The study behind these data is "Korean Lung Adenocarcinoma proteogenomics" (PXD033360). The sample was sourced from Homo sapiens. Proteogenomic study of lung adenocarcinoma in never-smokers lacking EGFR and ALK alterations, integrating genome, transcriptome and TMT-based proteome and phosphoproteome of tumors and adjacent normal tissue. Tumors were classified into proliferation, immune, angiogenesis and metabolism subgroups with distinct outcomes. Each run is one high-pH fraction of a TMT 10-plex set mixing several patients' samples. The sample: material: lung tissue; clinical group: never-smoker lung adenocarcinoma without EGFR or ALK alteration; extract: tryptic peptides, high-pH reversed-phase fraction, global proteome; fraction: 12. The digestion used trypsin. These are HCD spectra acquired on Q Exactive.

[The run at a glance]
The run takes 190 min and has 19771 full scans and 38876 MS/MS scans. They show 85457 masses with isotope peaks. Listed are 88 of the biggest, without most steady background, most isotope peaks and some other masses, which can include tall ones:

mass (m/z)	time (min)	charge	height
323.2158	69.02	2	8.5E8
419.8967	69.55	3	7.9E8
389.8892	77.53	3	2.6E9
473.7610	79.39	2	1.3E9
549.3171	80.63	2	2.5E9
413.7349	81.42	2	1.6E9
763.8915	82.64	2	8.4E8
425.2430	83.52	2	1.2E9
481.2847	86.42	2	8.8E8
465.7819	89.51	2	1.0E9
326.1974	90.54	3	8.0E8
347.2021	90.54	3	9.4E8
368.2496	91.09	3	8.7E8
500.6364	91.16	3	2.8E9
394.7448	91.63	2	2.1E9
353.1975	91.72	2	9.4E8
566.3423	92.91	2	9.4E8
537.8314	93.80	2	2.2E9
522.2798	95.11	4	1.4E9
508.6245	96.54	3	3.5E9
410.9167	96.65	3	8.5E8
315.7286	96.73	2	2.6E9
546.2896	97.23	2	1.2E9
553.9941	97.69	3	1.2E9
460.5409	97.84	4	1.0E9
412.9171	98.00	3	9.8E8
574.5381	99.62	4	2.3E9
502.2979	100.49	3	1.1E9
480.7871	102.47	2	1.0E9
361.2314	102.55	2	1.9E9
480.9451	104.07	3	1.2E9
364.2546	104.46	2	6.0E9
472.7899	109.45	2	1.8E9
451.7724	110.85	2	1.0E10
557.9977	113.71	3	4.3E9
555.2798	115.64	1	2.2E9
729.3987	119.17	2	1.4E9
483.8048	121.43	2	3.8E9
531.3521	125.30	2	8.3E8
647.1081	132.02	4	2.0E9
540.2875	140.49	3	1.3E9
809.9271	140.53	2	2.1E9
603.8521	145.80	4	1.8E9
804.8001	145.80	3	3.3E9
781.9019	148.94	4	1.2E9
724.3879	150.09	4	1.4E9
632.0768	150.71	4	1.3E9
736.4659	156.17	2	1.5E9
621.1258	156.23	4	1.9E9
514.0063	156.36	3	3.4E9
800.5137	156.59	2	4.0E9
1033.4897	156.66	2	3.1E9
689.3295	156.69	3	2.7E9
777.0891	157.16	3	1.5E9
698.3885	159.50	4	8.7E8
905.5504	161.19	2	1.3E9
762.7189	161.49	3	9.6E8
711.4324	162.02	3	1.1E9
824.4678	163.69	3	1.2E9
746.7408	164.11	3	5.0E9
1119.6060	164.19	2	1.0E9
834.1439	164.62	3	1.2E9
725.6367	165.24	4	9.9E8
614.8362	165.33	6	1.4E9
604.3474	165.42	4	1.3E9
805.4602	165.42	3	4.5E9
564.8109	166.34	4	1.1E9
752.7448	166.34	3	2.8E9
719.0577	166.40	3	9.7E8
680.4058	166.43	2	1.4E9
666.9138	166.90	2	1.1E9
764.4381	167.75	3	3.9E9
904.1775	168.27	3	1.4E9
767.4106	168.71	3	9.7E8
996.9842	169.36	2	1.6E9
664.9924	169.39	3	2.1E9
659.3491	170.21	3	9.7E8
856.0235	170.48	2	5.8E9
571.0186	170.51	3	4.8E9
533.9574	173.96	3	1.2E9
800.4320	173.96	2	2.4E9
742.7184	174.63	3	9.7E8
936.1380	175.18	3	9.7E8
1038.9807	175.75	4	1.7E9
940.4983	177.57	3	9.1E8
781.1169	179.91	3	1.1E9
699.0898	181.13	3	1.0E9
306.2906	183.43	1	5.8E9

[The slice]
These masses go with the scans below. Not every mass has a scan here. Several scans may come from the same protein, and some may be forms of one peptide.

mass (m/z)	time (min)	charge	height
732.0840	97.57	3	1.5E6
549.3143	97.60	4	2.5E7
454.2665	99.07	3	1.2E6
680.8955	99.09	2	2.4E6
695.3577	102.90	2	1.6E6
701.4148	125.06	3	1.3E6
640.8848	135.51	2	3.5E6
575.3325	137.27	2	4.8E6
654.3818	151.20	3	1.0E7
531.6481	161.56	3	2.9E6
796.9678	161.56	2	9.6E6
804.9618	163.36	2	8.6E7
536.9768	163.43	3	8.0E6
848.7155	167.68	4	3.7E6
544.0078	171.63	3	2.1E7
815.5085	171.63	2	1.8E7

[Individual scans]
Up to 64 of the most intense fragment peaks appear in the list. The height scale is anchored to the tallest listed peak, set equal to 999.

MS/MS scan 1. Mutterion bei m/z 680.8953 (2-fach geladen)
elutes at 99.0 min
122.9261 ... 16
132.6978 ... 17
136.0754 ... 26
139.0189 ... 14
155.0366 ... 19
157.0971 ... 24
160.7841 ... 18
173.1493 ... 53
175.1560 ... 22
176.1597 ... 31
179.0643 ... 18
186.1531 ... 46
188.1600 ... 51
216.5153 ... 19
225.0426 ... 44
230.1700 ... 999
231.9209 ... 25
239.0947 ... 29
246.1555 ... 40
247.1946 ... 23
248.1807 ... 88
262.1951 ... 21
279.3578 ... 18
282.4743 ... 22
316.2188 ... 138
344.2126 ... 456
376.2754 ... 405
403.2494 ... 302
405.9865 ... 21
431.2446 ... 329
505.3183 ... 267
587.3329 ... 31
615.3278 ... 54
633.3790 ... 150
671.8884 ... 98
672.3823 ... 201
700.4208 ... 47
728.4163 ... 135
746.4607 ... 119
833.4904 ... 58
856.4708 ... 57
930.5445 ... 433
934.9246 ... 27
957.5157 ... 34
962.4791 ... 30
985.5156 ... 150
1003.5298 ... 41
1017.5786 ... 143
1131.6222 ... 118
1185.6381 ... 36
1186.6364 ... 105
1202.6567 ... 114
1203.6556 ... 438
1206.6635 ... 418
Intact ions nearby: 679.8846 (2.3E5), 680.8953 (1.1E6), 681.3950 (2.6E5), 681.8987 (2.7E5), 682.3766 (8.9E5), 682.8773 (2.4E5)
Ions assigned:
whole tag: 230.1700
a1+: 316.2188
b1+: 344.2126
y1+: 376.2754
a2+: 403.2494
b2+: 431.2446
y2+: 505.3183
a4+: 587.3329
b4+: 615.3278
y3+: 633.3790
parent-H2O++: 671.8884
parent-NH3++: 672.3823
a5+: 700.4208
b5+: 728.4163
y4+: 746.4607
y5+: 833.4904
b6+: 856.4708
y6+: 930.5445
a7+: 957.5157
b7+: 985.5156
y7+: 1017.5786
Putative peptide: [TMT6plex]-NSPSLQEK[TMT6plex], 99%
Source protein: Macrophage scavenger receptor types I and II (MSR1, P21757)

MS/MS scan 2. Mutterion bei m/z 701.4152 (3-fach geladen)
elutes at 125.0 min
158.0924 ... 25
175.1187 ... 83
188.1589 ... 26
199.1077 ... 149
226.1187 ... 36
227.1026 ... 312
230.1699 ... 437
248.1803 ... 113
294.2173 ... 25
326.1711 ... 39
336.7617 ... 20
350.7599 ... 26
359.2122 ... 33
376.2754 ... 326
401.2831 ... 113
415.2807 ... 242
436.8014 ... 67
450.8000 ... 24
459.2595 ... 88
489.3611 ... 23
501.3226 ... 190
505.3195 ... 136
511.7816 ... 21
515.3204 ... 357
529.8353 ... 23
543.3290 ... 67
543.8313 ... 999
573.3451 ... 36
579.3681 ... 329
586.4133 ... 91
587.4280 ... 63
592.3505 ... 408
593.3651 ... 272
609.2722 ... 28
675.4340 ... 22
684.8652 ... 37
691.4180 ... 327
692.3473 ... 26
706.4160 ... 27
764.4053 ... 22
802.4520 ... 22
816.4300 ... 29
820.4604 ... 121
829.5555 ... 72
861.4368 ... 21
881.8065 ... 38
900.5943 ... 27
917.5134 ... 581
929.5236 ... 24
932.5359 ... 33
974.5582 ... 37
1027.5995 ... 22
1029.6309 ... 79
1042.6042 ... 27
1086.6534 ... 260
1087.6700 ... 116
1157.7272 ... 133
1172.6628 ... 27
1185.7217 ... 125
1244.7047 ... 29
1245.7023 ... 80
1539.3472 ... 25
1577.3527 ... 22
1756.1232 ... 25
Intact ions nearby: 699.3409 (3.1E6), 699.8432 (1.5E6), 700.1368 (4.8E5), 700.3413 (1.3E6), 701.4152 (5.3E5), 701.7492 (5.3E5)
Ions assigned:
internal-PE-CO: 199.1077
internal-PE: 227.1026
whole tag: 230.1699
b1++: 294.2173
internal-VPE: 326.1711
b2++: 350.7599
y1+: 376.2754
b3++: 415.2807
b4++: 450.8000
y6++: 459.2595
y2+: 505.3195
b5++: 515.3204
b6++: 543.8313
b1+: 587.4280
y3+: 592.3505
b7++: 593.3651
y4+: 691.4180
b9++: 706.4160
y5-H2O+: 802.4520
y5+: 820.4604
b3+: 829.5555
b4+: 900.5943
y6+: 917.5134
b5+: 1029.6309
b6+: 1086.6534
a7+: 1157.7272
b7+: 1185.7217
Putative peptide: [TMT6plex]-K[TMT6plex]LEAEGVPEVSEK[TMT6plex], 99%
Source protein: Glutaredoxin-3 (GLRX3, O76003)

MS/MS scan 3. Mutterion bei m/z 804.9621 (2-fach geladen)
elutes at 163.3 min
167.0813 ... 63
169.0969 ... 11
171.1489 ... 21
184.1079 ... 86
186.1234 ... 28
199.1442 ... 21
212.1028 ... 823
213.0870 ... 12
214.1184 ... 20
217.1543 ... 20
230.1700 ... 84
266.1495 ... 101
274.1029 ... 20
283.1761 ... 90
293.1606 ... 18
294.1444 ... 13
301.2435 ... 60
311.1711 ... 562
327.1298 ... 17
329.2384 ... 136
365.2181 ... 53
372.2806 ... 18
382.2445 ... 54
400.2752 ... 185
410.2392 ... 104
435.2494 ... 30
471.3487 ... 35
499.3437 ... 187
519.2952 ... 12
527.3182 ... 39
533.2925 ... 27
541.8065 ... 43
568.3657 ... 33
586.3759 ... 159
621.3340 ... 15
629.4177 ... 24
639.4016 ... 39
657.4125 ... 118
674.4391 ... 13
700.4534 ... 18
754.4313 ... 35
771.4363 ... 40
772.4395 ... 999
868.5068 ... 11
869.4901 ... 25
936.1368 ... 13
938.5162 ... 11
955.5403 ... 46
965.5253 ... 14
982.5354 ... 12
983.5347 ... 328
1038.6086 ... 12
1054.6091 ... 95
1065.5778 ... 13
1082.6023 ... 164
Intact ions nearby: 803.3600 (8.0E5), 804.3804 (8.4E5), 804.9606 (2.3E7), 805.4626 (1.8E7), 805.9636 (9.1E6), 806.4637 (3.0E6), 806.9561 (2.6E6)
Ions assigned:
internal-PN-CO: 184.1079
internal-NV-CO: 186.1234
y2-H2O+: 199.1442
internal-PN: 212.1028
internal-DP: 213.0870
internal-NV: 214.1184
y2+: 217.1543
whole tag: 230.1700
internal-SAD: 274.1029
a1+: 301.2435
internal-PNV: 311.1711
internal-DPN: 327.1298
b1+: 329.2384
a2+: 372.2806
b2+: 400.2752
internal-VPNV: 410.2392
a3+: 471.3487
b3+: 499.3437
y5+: 527.3182
b4-H2O+: 568.3657
b4+: 586.3759
internal-PNVPNV: 621.3340
a5+: 629.4177
b5-H2O+: 639.4016
b5+: 657.4125
b6-H2O+: 754.4313
b6+: 772.4395
b7+: 869.4901
a8+: 955.5403
b8-H2O+: 965.5253
b8+: 983.5347
a9+: 1054.6091
b9-NH3+: 1065.5778
b9+: 1082.6023
Putative peptide: [TMT6plex]-VAVSADPNVPNVVV, 99%
Source protein: Rho GDP-dissociation inhibitor 1 (ARHGDIA, P52565)

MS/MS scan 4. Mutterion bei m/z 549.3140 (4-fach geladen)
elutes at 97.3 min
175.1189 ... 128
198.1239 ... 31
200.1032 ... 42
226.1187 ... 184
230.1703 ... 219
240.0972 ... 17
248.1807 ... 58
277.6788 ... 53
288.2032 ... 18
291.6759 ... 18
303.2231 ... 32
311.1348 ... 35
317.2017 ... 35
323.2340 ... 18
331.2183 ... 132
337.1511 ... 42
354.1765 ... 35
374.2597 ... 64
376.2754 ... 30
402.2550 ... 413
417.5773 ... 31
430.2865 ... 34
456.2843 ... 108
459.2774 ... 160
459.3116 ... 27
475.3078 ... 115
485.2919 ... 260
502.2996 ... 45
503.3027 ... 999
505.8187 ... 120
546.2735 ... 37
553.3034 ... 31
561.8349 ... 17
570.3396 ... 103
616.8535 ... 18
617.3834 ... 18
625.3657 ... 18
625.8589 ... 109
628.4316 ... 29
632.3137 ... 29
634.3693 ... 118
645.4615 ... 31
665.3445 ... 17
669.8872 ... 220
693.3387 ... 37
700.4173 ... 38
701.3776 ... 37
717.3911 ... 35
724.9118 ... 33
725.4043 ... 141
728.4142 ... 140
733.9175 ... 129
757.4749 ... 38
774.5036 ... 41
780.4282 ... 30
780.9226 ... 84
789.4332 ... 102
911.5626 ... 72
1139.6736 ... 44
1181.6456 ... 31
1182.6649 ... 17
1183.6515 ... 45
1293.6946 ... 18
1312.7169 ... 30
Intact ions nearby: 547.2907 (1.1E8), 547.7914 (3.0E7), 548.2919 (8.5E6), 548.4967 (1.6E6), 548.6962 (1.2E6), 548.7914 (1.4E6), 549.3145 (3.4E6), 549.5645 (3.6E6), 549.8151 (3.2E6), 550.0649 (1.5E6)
Ions assigned:
y1+: 175.1189
internal-PQ-CO: 198.1239
internal-QA: 200.1032
internal-PQ: 226.1187
whole tag: 230.1703
y2+: 288.2032
a1+: 303.2231
y3++: 323.2340
b1+: 331.2183
internal-PQQ: 354.1765
a2+: 374.2597
b2+: 402.2550
y5++: 456.2843
a3+: 475.3078
b3-H2O+: 485.2919
b3+: 503.3027
y6++: 505.8187
y7++: 570.3396
y8-H2O++: 625.3657
y8-NH3++: 625.8589
y3-NH3+: 628.4316
y8++: 634.3693
y3+: 645.4615
y9++: 669.8872
a5+: 700.4173
y10-H2O++: 724.9118
y10-NH3++: 725.4043
b5+: 728.4142
y10++: 733.9175
y4-NH3+: 757.4749
y4+: 774.5036
y11-NH3++: 789.4332
y5+: 911.5626
y7+: 1139.6736
Putative peptide: [TMT6plex]-TATPQQAQEVHEK[TMT6plex]LR, 99%
Source protein: Triosephosphate isomerase (TPI1, P60174)

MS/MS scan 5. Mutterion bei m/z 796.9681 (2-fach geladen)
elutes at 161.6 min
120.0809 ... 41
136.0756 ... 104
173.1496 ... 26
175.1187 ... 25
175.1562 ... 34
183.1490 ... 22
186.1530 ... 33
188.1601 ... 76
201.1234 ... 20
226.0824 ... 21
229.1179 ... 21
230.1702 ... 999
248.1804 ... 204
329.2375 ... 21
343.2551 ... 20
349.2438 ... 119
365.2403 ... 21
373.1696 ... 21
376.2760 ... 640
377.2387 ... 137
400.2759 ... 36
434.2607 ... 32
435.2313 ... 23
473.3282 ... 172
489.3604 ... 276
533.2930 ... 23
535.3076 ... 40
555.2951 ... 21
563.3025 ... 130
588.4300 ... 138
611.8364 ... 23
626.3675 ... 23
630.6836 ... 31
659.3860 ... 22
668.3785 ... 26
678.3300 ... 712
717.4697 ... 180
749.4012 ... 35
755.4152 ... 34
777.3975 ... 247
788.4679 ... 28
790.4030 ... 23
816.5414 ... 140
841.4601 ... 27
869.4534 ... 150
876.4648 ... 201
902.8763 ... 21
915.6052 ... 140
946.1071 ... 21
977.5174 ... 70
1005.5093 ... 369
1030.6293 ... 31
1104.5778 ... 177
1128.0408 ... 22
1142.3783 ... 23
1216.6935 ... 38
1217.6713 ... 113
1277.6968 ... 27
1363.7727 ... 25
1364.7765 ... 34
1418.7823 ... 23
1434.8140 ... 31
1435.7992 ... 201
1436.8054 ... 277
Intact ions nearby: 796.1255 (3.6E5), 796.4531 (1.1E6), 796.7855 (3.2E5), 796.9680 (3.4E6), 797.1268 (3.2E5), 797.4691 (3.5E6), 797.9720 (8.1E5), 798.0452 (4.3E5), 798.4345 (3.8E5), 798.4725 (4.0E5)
Ions assigned:
imm. F: 120.0809
internal-VE-CO: 201.1234
internal-VE: 229.1179
whole tag: 230.1702
a1+: 349.2438
y1+: 376.2760
b1+: 377.2387
b2+: 434.2607
y2+: 489.3604
a3+: 535.3076
b3+: 563.3025
y3+: 588.4300
b4+: 678.3300
y4+: 717.4697
a5+: 749.4012
b5+: 777.3975
y5+: 816.5414
b6+: 876.4648
y6+: 915.6052
a7+: 977.5174
b7+: 1005.5093
y7+: 1030.6293
b8+: 1104.5778
y9+: 1216.6935
b9+: 1217.6713
Putative peptide: [TMT6plex]-FGEDVVEVIK[TMT6plex], 99%
Source protein: Dedicator of cytokinesis protein 7 (DOCK7, Q96N67)

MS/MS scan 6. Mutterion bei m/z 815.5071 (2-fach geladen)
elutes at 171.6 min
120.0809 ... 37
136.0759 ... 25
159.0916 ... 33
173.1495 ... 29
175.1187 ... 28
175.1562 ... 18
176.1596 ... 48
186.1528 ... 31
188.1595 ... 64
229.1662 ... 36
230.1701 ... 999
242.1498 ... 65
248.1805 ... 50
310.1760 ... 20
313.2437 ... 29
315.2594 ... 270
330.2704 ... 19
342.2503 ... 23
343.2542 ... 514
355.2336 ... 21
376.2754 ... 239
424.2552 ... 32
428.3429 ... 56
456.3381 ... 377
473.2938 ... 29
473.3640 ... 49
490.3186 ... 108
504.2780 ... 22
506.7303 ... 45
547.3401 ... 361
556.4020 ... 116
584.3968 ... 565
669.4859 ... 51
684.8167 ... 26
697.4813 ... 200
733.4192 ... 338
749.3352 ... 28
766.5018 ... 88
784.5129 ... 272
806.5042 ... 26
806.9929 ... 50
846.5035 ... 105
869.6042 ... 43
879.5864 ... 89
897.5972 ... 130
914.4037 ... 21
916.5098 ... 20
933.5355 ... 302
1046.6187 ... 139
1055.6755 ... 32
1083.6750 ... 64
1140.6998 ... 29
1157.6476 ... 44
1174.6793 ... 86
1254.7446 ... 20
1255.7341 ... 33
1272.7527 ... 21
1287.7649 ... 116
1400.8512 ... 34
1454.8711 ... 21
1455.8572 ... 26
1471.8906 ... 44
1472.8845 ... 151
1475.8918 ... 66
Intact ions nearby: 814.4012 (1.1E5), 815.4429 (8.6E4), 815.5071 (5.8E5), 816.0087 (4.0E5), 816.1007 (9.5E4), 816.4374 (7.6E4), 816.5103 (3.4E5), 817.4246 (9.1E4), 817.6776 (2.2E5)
Ions assigned:
imm. W: 159.0916
whole tag: 230.1701
internal-LQ: 242.1498
a1+: 315.2594
b1+: 343.2542
internal-LQI: 355.2336
y1+: 376.2754
a2+: 428.3429
b2+: 456.3381
y2-NH3+: 473.2938
y2+: 490.3186
y3+: 547.3401
a3+: 556.4020
b3+: 584.3968
a4+: 669.4859
b4+: 697.4813
y4+: 733.4192
b5-H2O+: 766.5018
b5+: 784.5129
parent-H2O++: 806.5042
parent-NH3++: 806.9929
y5+: 846.5035
a6+: 869.6042
b6-H2O+: 879.5864
b6+: 897.5972
y6-NH3+: 916.5098
y6+: 933.5355
y7+: 1046.6187
a7+: 1055.6755
b7+: 1083.6750
b8+: 1140.6998
y8-NH3+: 1157.6476
y8+: 1174.6793
b9+: 1254.7446
y9+: 1287.7649
Putative peptide: [TMT6plex]-LLQISLWGNK[TMT6plex], 99%
Source protein: Damage-control phosphatase ARMT1 (ARMT1, Q9H993)

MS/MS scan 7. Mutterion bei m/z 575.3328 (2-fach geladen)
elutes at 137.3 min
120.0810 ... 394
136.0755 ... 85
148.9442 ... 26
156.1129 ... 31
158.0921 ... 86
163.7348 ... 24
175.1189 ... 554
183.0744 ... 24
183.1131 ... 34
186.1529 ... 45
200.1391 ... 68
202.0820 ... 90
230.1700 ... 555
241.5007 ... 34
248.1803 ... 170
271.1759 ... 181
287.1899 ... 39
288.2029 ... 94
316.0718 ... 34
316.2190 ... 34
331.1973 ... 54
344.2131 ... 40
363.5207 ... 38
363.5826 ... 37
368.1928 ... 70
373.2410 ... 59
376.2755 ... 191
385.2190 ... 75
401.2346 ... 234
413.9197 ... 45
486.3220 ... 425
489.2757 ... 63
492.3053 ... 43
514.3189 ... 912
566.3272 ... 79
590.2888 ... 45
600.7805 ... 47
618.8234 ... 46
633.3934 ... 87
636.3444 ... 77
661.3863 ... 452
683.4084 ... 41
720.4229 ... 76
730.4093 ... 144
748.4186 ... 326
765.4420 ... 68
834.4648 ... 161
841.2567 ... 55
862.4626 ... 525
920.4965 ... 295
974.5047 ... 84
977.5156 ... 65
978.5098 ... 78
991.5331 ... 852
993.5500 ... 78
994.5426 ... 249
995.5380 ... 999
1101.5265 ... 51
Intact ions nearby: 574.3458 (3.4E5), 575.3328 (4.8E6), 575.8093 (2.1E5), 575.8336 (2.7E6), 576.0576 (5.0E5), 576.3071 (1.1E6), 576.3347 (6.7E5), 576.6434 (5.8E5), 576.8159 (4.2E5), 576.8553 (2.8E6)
Ions assigned:
imm. F: 120.0810
y1-NH3+: 158.0921
y1+: 175.1189
internal-SN: 202.0820
whole tag: 230.1700
y2-NH3+: 271.1759
b1+: 287.1899
y2+: 288.2029
a2+: 316.2190
b2+: 344.2131
a3+: 373.2410
y3-NH3+: 385.2190
b3+: 401.2346
a4+: 486.3220
y4+: 489.2757
b4+: 514.3189
parent-H2O++: 566.3272
a5+: 633.3934
y5+: 636.3444
b5+: 661.3863
a6+: 720.4229
b6-H2O+: 730.4093
b6+: 748.4186
a7+: 834.4648
b7+: 862.4626
Putative peptide: [TMT6plex]-GGGIFSNLR, 99%
Source protein: CD177 antigen (CD177, Q8N6Q3)

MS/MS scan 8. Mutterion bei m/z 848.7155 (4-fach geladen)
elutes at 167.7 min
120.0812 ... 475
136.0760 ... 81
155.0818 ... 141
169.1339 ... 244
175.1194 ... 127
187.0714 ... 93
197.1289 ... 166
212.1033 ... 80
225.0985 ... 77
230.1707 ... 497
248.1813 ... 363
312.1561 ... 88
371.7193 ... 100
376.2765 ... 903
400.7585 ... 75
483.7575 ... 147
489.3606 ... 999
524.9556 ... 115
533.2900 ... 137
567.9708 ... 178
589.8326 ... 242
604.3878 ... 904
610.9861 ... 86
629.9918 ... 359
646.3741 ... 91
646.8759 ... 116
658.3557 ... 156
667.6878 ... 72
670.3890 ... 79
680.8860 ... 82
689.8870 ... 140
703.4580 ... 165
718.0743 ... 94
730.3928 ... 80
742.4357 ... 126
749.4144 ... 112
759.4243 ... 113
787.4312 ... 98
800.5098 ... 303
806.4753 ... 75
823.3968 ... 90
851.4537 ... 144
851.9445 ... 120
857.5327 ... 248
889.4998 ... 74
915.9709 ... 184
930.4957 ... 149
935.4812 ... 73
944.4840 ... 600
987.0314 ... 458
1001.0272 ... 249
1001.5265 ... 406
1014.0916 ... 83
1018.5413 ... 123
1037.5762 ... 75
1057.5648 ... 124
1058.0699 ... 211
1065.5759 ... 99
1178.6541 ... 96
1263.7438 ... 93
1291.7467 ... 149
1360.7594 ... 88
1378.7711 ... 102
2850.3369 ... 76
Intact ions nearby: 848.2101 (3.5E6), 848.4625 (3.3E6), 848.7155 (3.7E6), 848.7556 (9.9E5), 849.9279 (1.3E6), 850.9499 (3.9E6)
Ions assigned:
imm. F: 120.0812
internal-GP: 155.0818
internal-PV-CO: 169.1339
internal-GE: 187.0714
internal-PV: 197.1289
internal-SH: 225.0985
whole tag: 230.1707
internal-PVD: 312.1561
y1+: 376.2765
y5++: 400.7585
b6++: 483.7575
y2+: 489.3606
b12+++: 524.9556
b7++: 533.2900
b13+++: 567.9708
b8++: 589.8326
y3+: 604.3878
b14+++: 610.9861
b15+++: 629.9918
b9++: 646.3741
b9++ 13C: 646.8759
b16+++: 667.6878
b10-H2O++: 680.8860
b10++: 689.8870
y4+: 703.4580
b11-H2O++: 749.4144
y5+: 800.5098
b5+: 806.4753
b13++: 851.4537
y6+: 857.5327
b14++: 915.9709
b15-H2O++: 935.4812
b15++: 944.4840
b16++: 1001.0272
b16++ 13C: 1001.5265
a7+: 1037.5762
b17++: 1057.5648
b17++ 13C: 1058.0699
b7+: 1065.5759
b8+: 1178.6541
a9+: 1263.7438
b9+: 1291.7467
b10-H2O+: 1360.7594
b10+: 1378.7711
Putative peptide: [TMT6plex]-RSSFVC[Carbamidomethyl]VLLSHGEEGIIFGTNGPVDLK[TMT6plex] selected as M+2, 95%; [TMT6plex]-RSSFVC[Carbamidomethyl]VLLSHGEEGIIFGTN[Deamidated]GPVDLK[TMT6plex] selected as M+1, 5%
Deamidation and a 13C precursor both add about 1 Da.
Source protein: Caspase-3 (CASP3, P42574)

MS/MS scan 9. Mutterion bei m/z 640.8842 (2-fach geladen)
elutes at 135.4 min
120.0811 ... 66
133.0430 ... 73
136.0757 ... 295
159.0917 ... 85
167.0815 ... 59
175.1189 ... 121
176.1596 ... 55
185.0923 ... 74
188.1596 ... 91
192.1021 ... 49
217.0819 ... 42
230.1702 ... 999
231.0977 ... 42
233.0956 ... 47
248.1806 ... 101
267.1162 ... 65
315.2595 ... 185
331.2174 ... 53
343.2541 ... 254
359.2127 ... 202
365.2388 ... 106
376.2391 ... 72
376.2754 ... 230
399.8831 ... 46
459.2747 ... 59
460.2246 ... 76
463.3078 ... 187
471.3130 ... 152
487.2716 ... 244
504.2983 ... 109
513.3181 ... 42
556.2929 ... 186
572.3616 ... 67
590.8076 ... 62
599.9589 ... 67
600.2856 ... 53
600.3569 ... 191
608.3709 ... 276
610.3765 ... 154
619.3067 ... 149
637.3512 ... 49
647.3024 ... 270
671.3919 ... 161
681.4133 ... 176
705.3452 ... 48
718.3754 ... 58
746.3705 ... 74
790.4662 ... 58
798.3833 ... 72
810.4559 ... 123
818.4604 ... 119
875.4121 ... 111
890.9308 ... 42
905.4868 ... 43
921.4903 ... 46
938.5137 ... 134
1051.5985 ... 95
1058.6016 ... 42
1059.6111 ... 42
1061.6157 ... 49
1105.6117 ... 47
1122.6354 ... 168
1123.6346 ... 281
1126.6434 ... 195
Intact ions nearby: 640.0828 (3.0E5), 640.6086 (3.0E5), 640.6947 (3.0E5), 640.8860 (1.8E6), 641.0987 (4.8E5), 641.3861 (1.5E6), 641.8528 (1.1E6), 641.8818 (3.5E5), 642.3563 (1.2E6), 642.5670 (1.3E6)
Ions assigned:
imm. F: 120.0811
whole tag: 230.1702
a1+: 315.2595
b1+: 343.2541
y1+: 376.2754
y2+: 463.3078
b2+: 471.3130
a3+: 572.3616
b3+: 600.3569
y3+: 610.3765
b4+: 671.3919
y4+: 681.4133
a5+: 790.4662
y5+: 810.4559
b5+: 818.4604
b6+: 905.4868
y6-NH3+: 921.4903
y6+: 938.5137
Putative peptide: [TMT6plex]-LQEAFSK[TMT6plex], 99%
Source protein: Dedicator of cytokinesis protein 7 (DOCK7, Q96N67)

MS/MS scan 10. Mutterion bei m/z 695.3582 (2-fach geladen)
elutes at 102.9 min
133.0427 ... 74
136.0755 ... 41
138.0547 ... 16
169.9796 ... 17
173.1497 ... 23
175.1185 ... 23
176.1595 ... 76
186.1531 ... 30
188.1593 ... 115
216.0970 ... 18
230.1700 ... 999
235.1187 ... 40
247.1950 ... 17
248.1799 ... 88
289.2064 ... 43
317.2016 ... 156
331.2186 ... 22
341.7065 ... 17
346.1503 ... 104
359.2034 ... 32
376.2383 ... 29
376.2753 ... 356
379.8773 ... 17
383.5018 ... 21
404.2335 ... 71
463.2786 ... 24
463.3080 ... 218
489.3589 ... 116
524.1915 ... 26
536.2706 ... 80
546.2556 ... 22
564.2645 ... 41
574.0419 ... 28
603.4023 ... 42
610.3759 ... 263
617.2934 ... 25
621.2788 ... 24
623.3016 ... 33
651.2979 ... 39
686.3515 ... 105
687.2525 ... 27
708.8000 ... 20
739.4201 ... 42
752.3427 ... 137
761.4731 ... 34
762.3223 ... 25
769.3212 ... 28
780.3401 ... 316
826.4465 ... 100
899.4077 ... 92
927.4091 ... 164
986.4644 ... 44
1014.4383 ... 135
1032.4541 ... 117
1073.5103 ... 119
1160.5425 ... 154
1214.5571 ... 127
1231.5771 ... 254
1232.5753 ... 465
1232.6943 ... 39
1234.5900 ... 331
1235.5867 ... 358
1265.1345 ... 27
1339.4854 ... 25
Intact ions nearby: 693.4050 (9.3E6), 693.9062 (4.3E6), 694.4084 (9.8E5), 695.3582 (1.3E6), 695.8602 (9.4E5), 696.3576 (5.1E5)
Ions assigned:
imm. C(cam): 133.0427
whole tag: 230.1700
a1+: 289.2064
b1+: 317.2016
a2+: 376.2383
y1+: 376.2753
b2+: 404.2335
y2+: 463.3080
a3+: 536.2706
b3-H2O+: 546.2556
b3+: 564.2645
y3+: 610.3759
a4+: 623.3016
b4+: 651.2979
parent-H2O++: 686.3515
y4+: 739.4201
a5+: 752.3427
b5-H2O+: 762.3223
b5+: 780.3401
y5+: 826.4465
a6+: 899.4077
b6+: 927.4091
b7+: 1014.4383
y7+: 1073.5103
Putative peptide: [TMT6plex]-SSC[Carbamidomethyl]SEFSK[TMT6plex], 99%
Source protein: Dedicator of cytokinesis protein 7 (DOCK7, Q96N67)

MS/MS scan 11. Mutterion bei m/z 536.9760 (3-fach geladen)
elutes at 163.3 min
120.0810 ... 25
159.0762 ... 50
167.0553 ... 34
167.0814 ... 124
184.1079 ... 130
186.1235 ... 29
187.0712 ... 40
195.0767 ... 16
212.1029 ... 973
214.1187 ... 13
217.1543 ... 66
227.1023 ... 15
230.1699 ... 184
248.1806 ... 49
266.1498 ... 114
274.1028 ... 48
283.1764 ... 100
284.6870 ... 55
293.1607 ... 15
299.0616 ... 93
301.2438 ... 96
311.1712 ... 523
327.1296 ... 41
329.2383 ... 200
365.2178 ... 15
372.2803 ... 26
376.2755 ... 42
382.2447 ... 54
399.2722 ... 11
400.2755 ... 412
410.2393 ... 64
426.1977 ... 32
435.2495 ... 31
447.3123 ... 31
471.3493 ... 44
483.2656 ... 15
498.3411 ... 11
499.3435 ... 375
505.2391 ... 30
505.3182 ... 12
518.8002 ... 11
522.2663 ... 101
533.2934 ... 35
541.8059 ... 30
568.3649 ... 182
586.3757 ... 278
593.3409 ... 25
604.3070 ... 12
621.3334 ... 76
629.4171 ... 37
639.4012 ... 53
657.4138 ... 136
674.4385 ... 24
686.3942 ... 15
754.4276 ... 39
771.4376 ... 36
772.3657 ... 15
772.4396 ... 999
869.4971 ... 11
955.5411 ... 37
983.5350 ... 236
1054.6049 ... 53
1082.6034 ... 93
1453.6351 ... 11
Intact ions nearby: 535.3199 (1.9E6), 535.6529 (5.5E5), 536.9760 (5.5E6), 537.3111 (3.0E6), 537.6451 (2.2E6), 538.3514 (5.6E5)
Same neutral mass as scan 3, at another charge and at about the same time. Shared peaks include that scan's b3+, b4+, b5+, b6+, b7+, b8+, b9+ and y2+.
Ions assigned:
internal-SA: 159.0762
internal-PN-CO: 184.1079
internal-NV-CO: 186.1235
internal-AD: 187.0712
internal-PN: 212.1029
internal-NV: 214.1187
y2+: 217.1543
whole tag: 230.1699
internal-SAD: 274.1028
a1+: 301.2438
internal-PNV: 311.1712
internal-DPN: 327.1296
b1+: 329.2383
a2+: 372.2803
b2+: 400.2755
internal-VPNV: 410.2393
internal-DPNV: 426.1977
a3+: 471.3493
b3+: 499.3435
internal-PNVPN: 522.2663
b4-H2O+: 568.3649
b4+: 586.3757
internal-PNVPNV: 621.3334
a5+: 629.4171
b5-H2O+: 639.4012
b5+: 657.4138
b6-H2O+: 754.4276
b6+: 772.4396
b7+: 869.4971
a8+: 955.5411
b8+: 983.5350
a9+: 1054.6049
b9+: 1082.6034
Putative peptide: [TMT6plex]-VAVSADPNVPNVVV, 99%
Source protein: Rho GDP-dissociation inhibitor 1 (ARHGDIA, P52565)

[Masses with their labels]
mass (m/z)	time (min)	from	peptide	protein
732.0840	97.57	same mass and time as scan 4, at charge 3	[TMT6plex]-TATPQQAQEVHEK[TMT6plex]LR	TPI1
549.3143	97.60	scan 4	[TMT6plex]-TATPQQAQEVHEK[TMT6plex]LR	TPI1
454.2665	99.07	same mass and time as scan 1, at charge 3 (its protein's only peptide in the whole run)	[TMT6plex]-NSPSLQEK[TMT6plex]	MSR1 (rests on one peptide)
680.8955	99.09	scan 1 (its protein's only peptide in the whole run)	[TMT6plex]-NSPSLQEK[TMT6plex]	MSR1 (rests on one peptide)
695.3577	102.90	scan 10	[TMT6plex]-SSC[Carbamidomethyl]SEFSK[TMT6plex]	DOCK7
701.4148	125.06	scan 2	[TMT6plex]-K[TMT6plex]LEAEGVPEVSEK[TMT6plex]	GLRX3
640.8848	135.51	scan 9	[TMT6plex]-LQEAFSK[TMT6plex]	DOCK7
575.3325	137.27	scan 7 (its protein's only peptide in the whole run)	[TMT6plex]-GGGIFSNLR	CD177 (rests on one peptide)
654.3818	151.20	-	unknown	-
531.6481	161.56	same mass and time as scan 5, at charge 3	[TMT6plex]-FGEDVVEVIK[TMT6plex]	DOCK7
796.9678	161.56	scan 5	[TMT6plex]-FGEDVVEVIK[TMT6plex]	DOCK7
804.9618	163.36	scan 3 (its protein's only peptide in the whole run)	[TMT6plex]-VAVSADPNVPNVVV	ARHGDIA (rests on one peptide)
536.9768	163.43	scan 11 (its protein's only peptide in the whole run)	[TMT6plex]-VAVSADPNVPNVVV	ARHGDIA (rests on one peptide)
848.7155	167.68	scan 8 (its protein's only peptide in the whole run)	[TMT6plex]-RSSFVC[Carbamidomethyl]VLLSHGEEGIIFGTNGPVDLK[TMT6plex] selected as M+2	CASP3 (rests on one peptide)
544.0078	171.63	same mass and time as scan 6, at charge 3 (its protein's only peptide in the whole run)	[TMT6plex]-LLQISLWGNK[TMT6plex]	ARMT1 (rests on one peptide)
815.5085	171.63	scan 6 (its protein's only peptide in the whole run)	[TMT6plex]-LLQISLWGNK[TMT6plex]	ARMT1 (rests on one peptide)

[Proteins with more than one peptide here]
- Scans 5, 9 and 10: 3 peptides of Dedicator of cytokinesis protein 7 (DOCK7, Q96N67). These scans cover residues 606-613, 1821-1827 and 1885-1894 of its 2140 residues.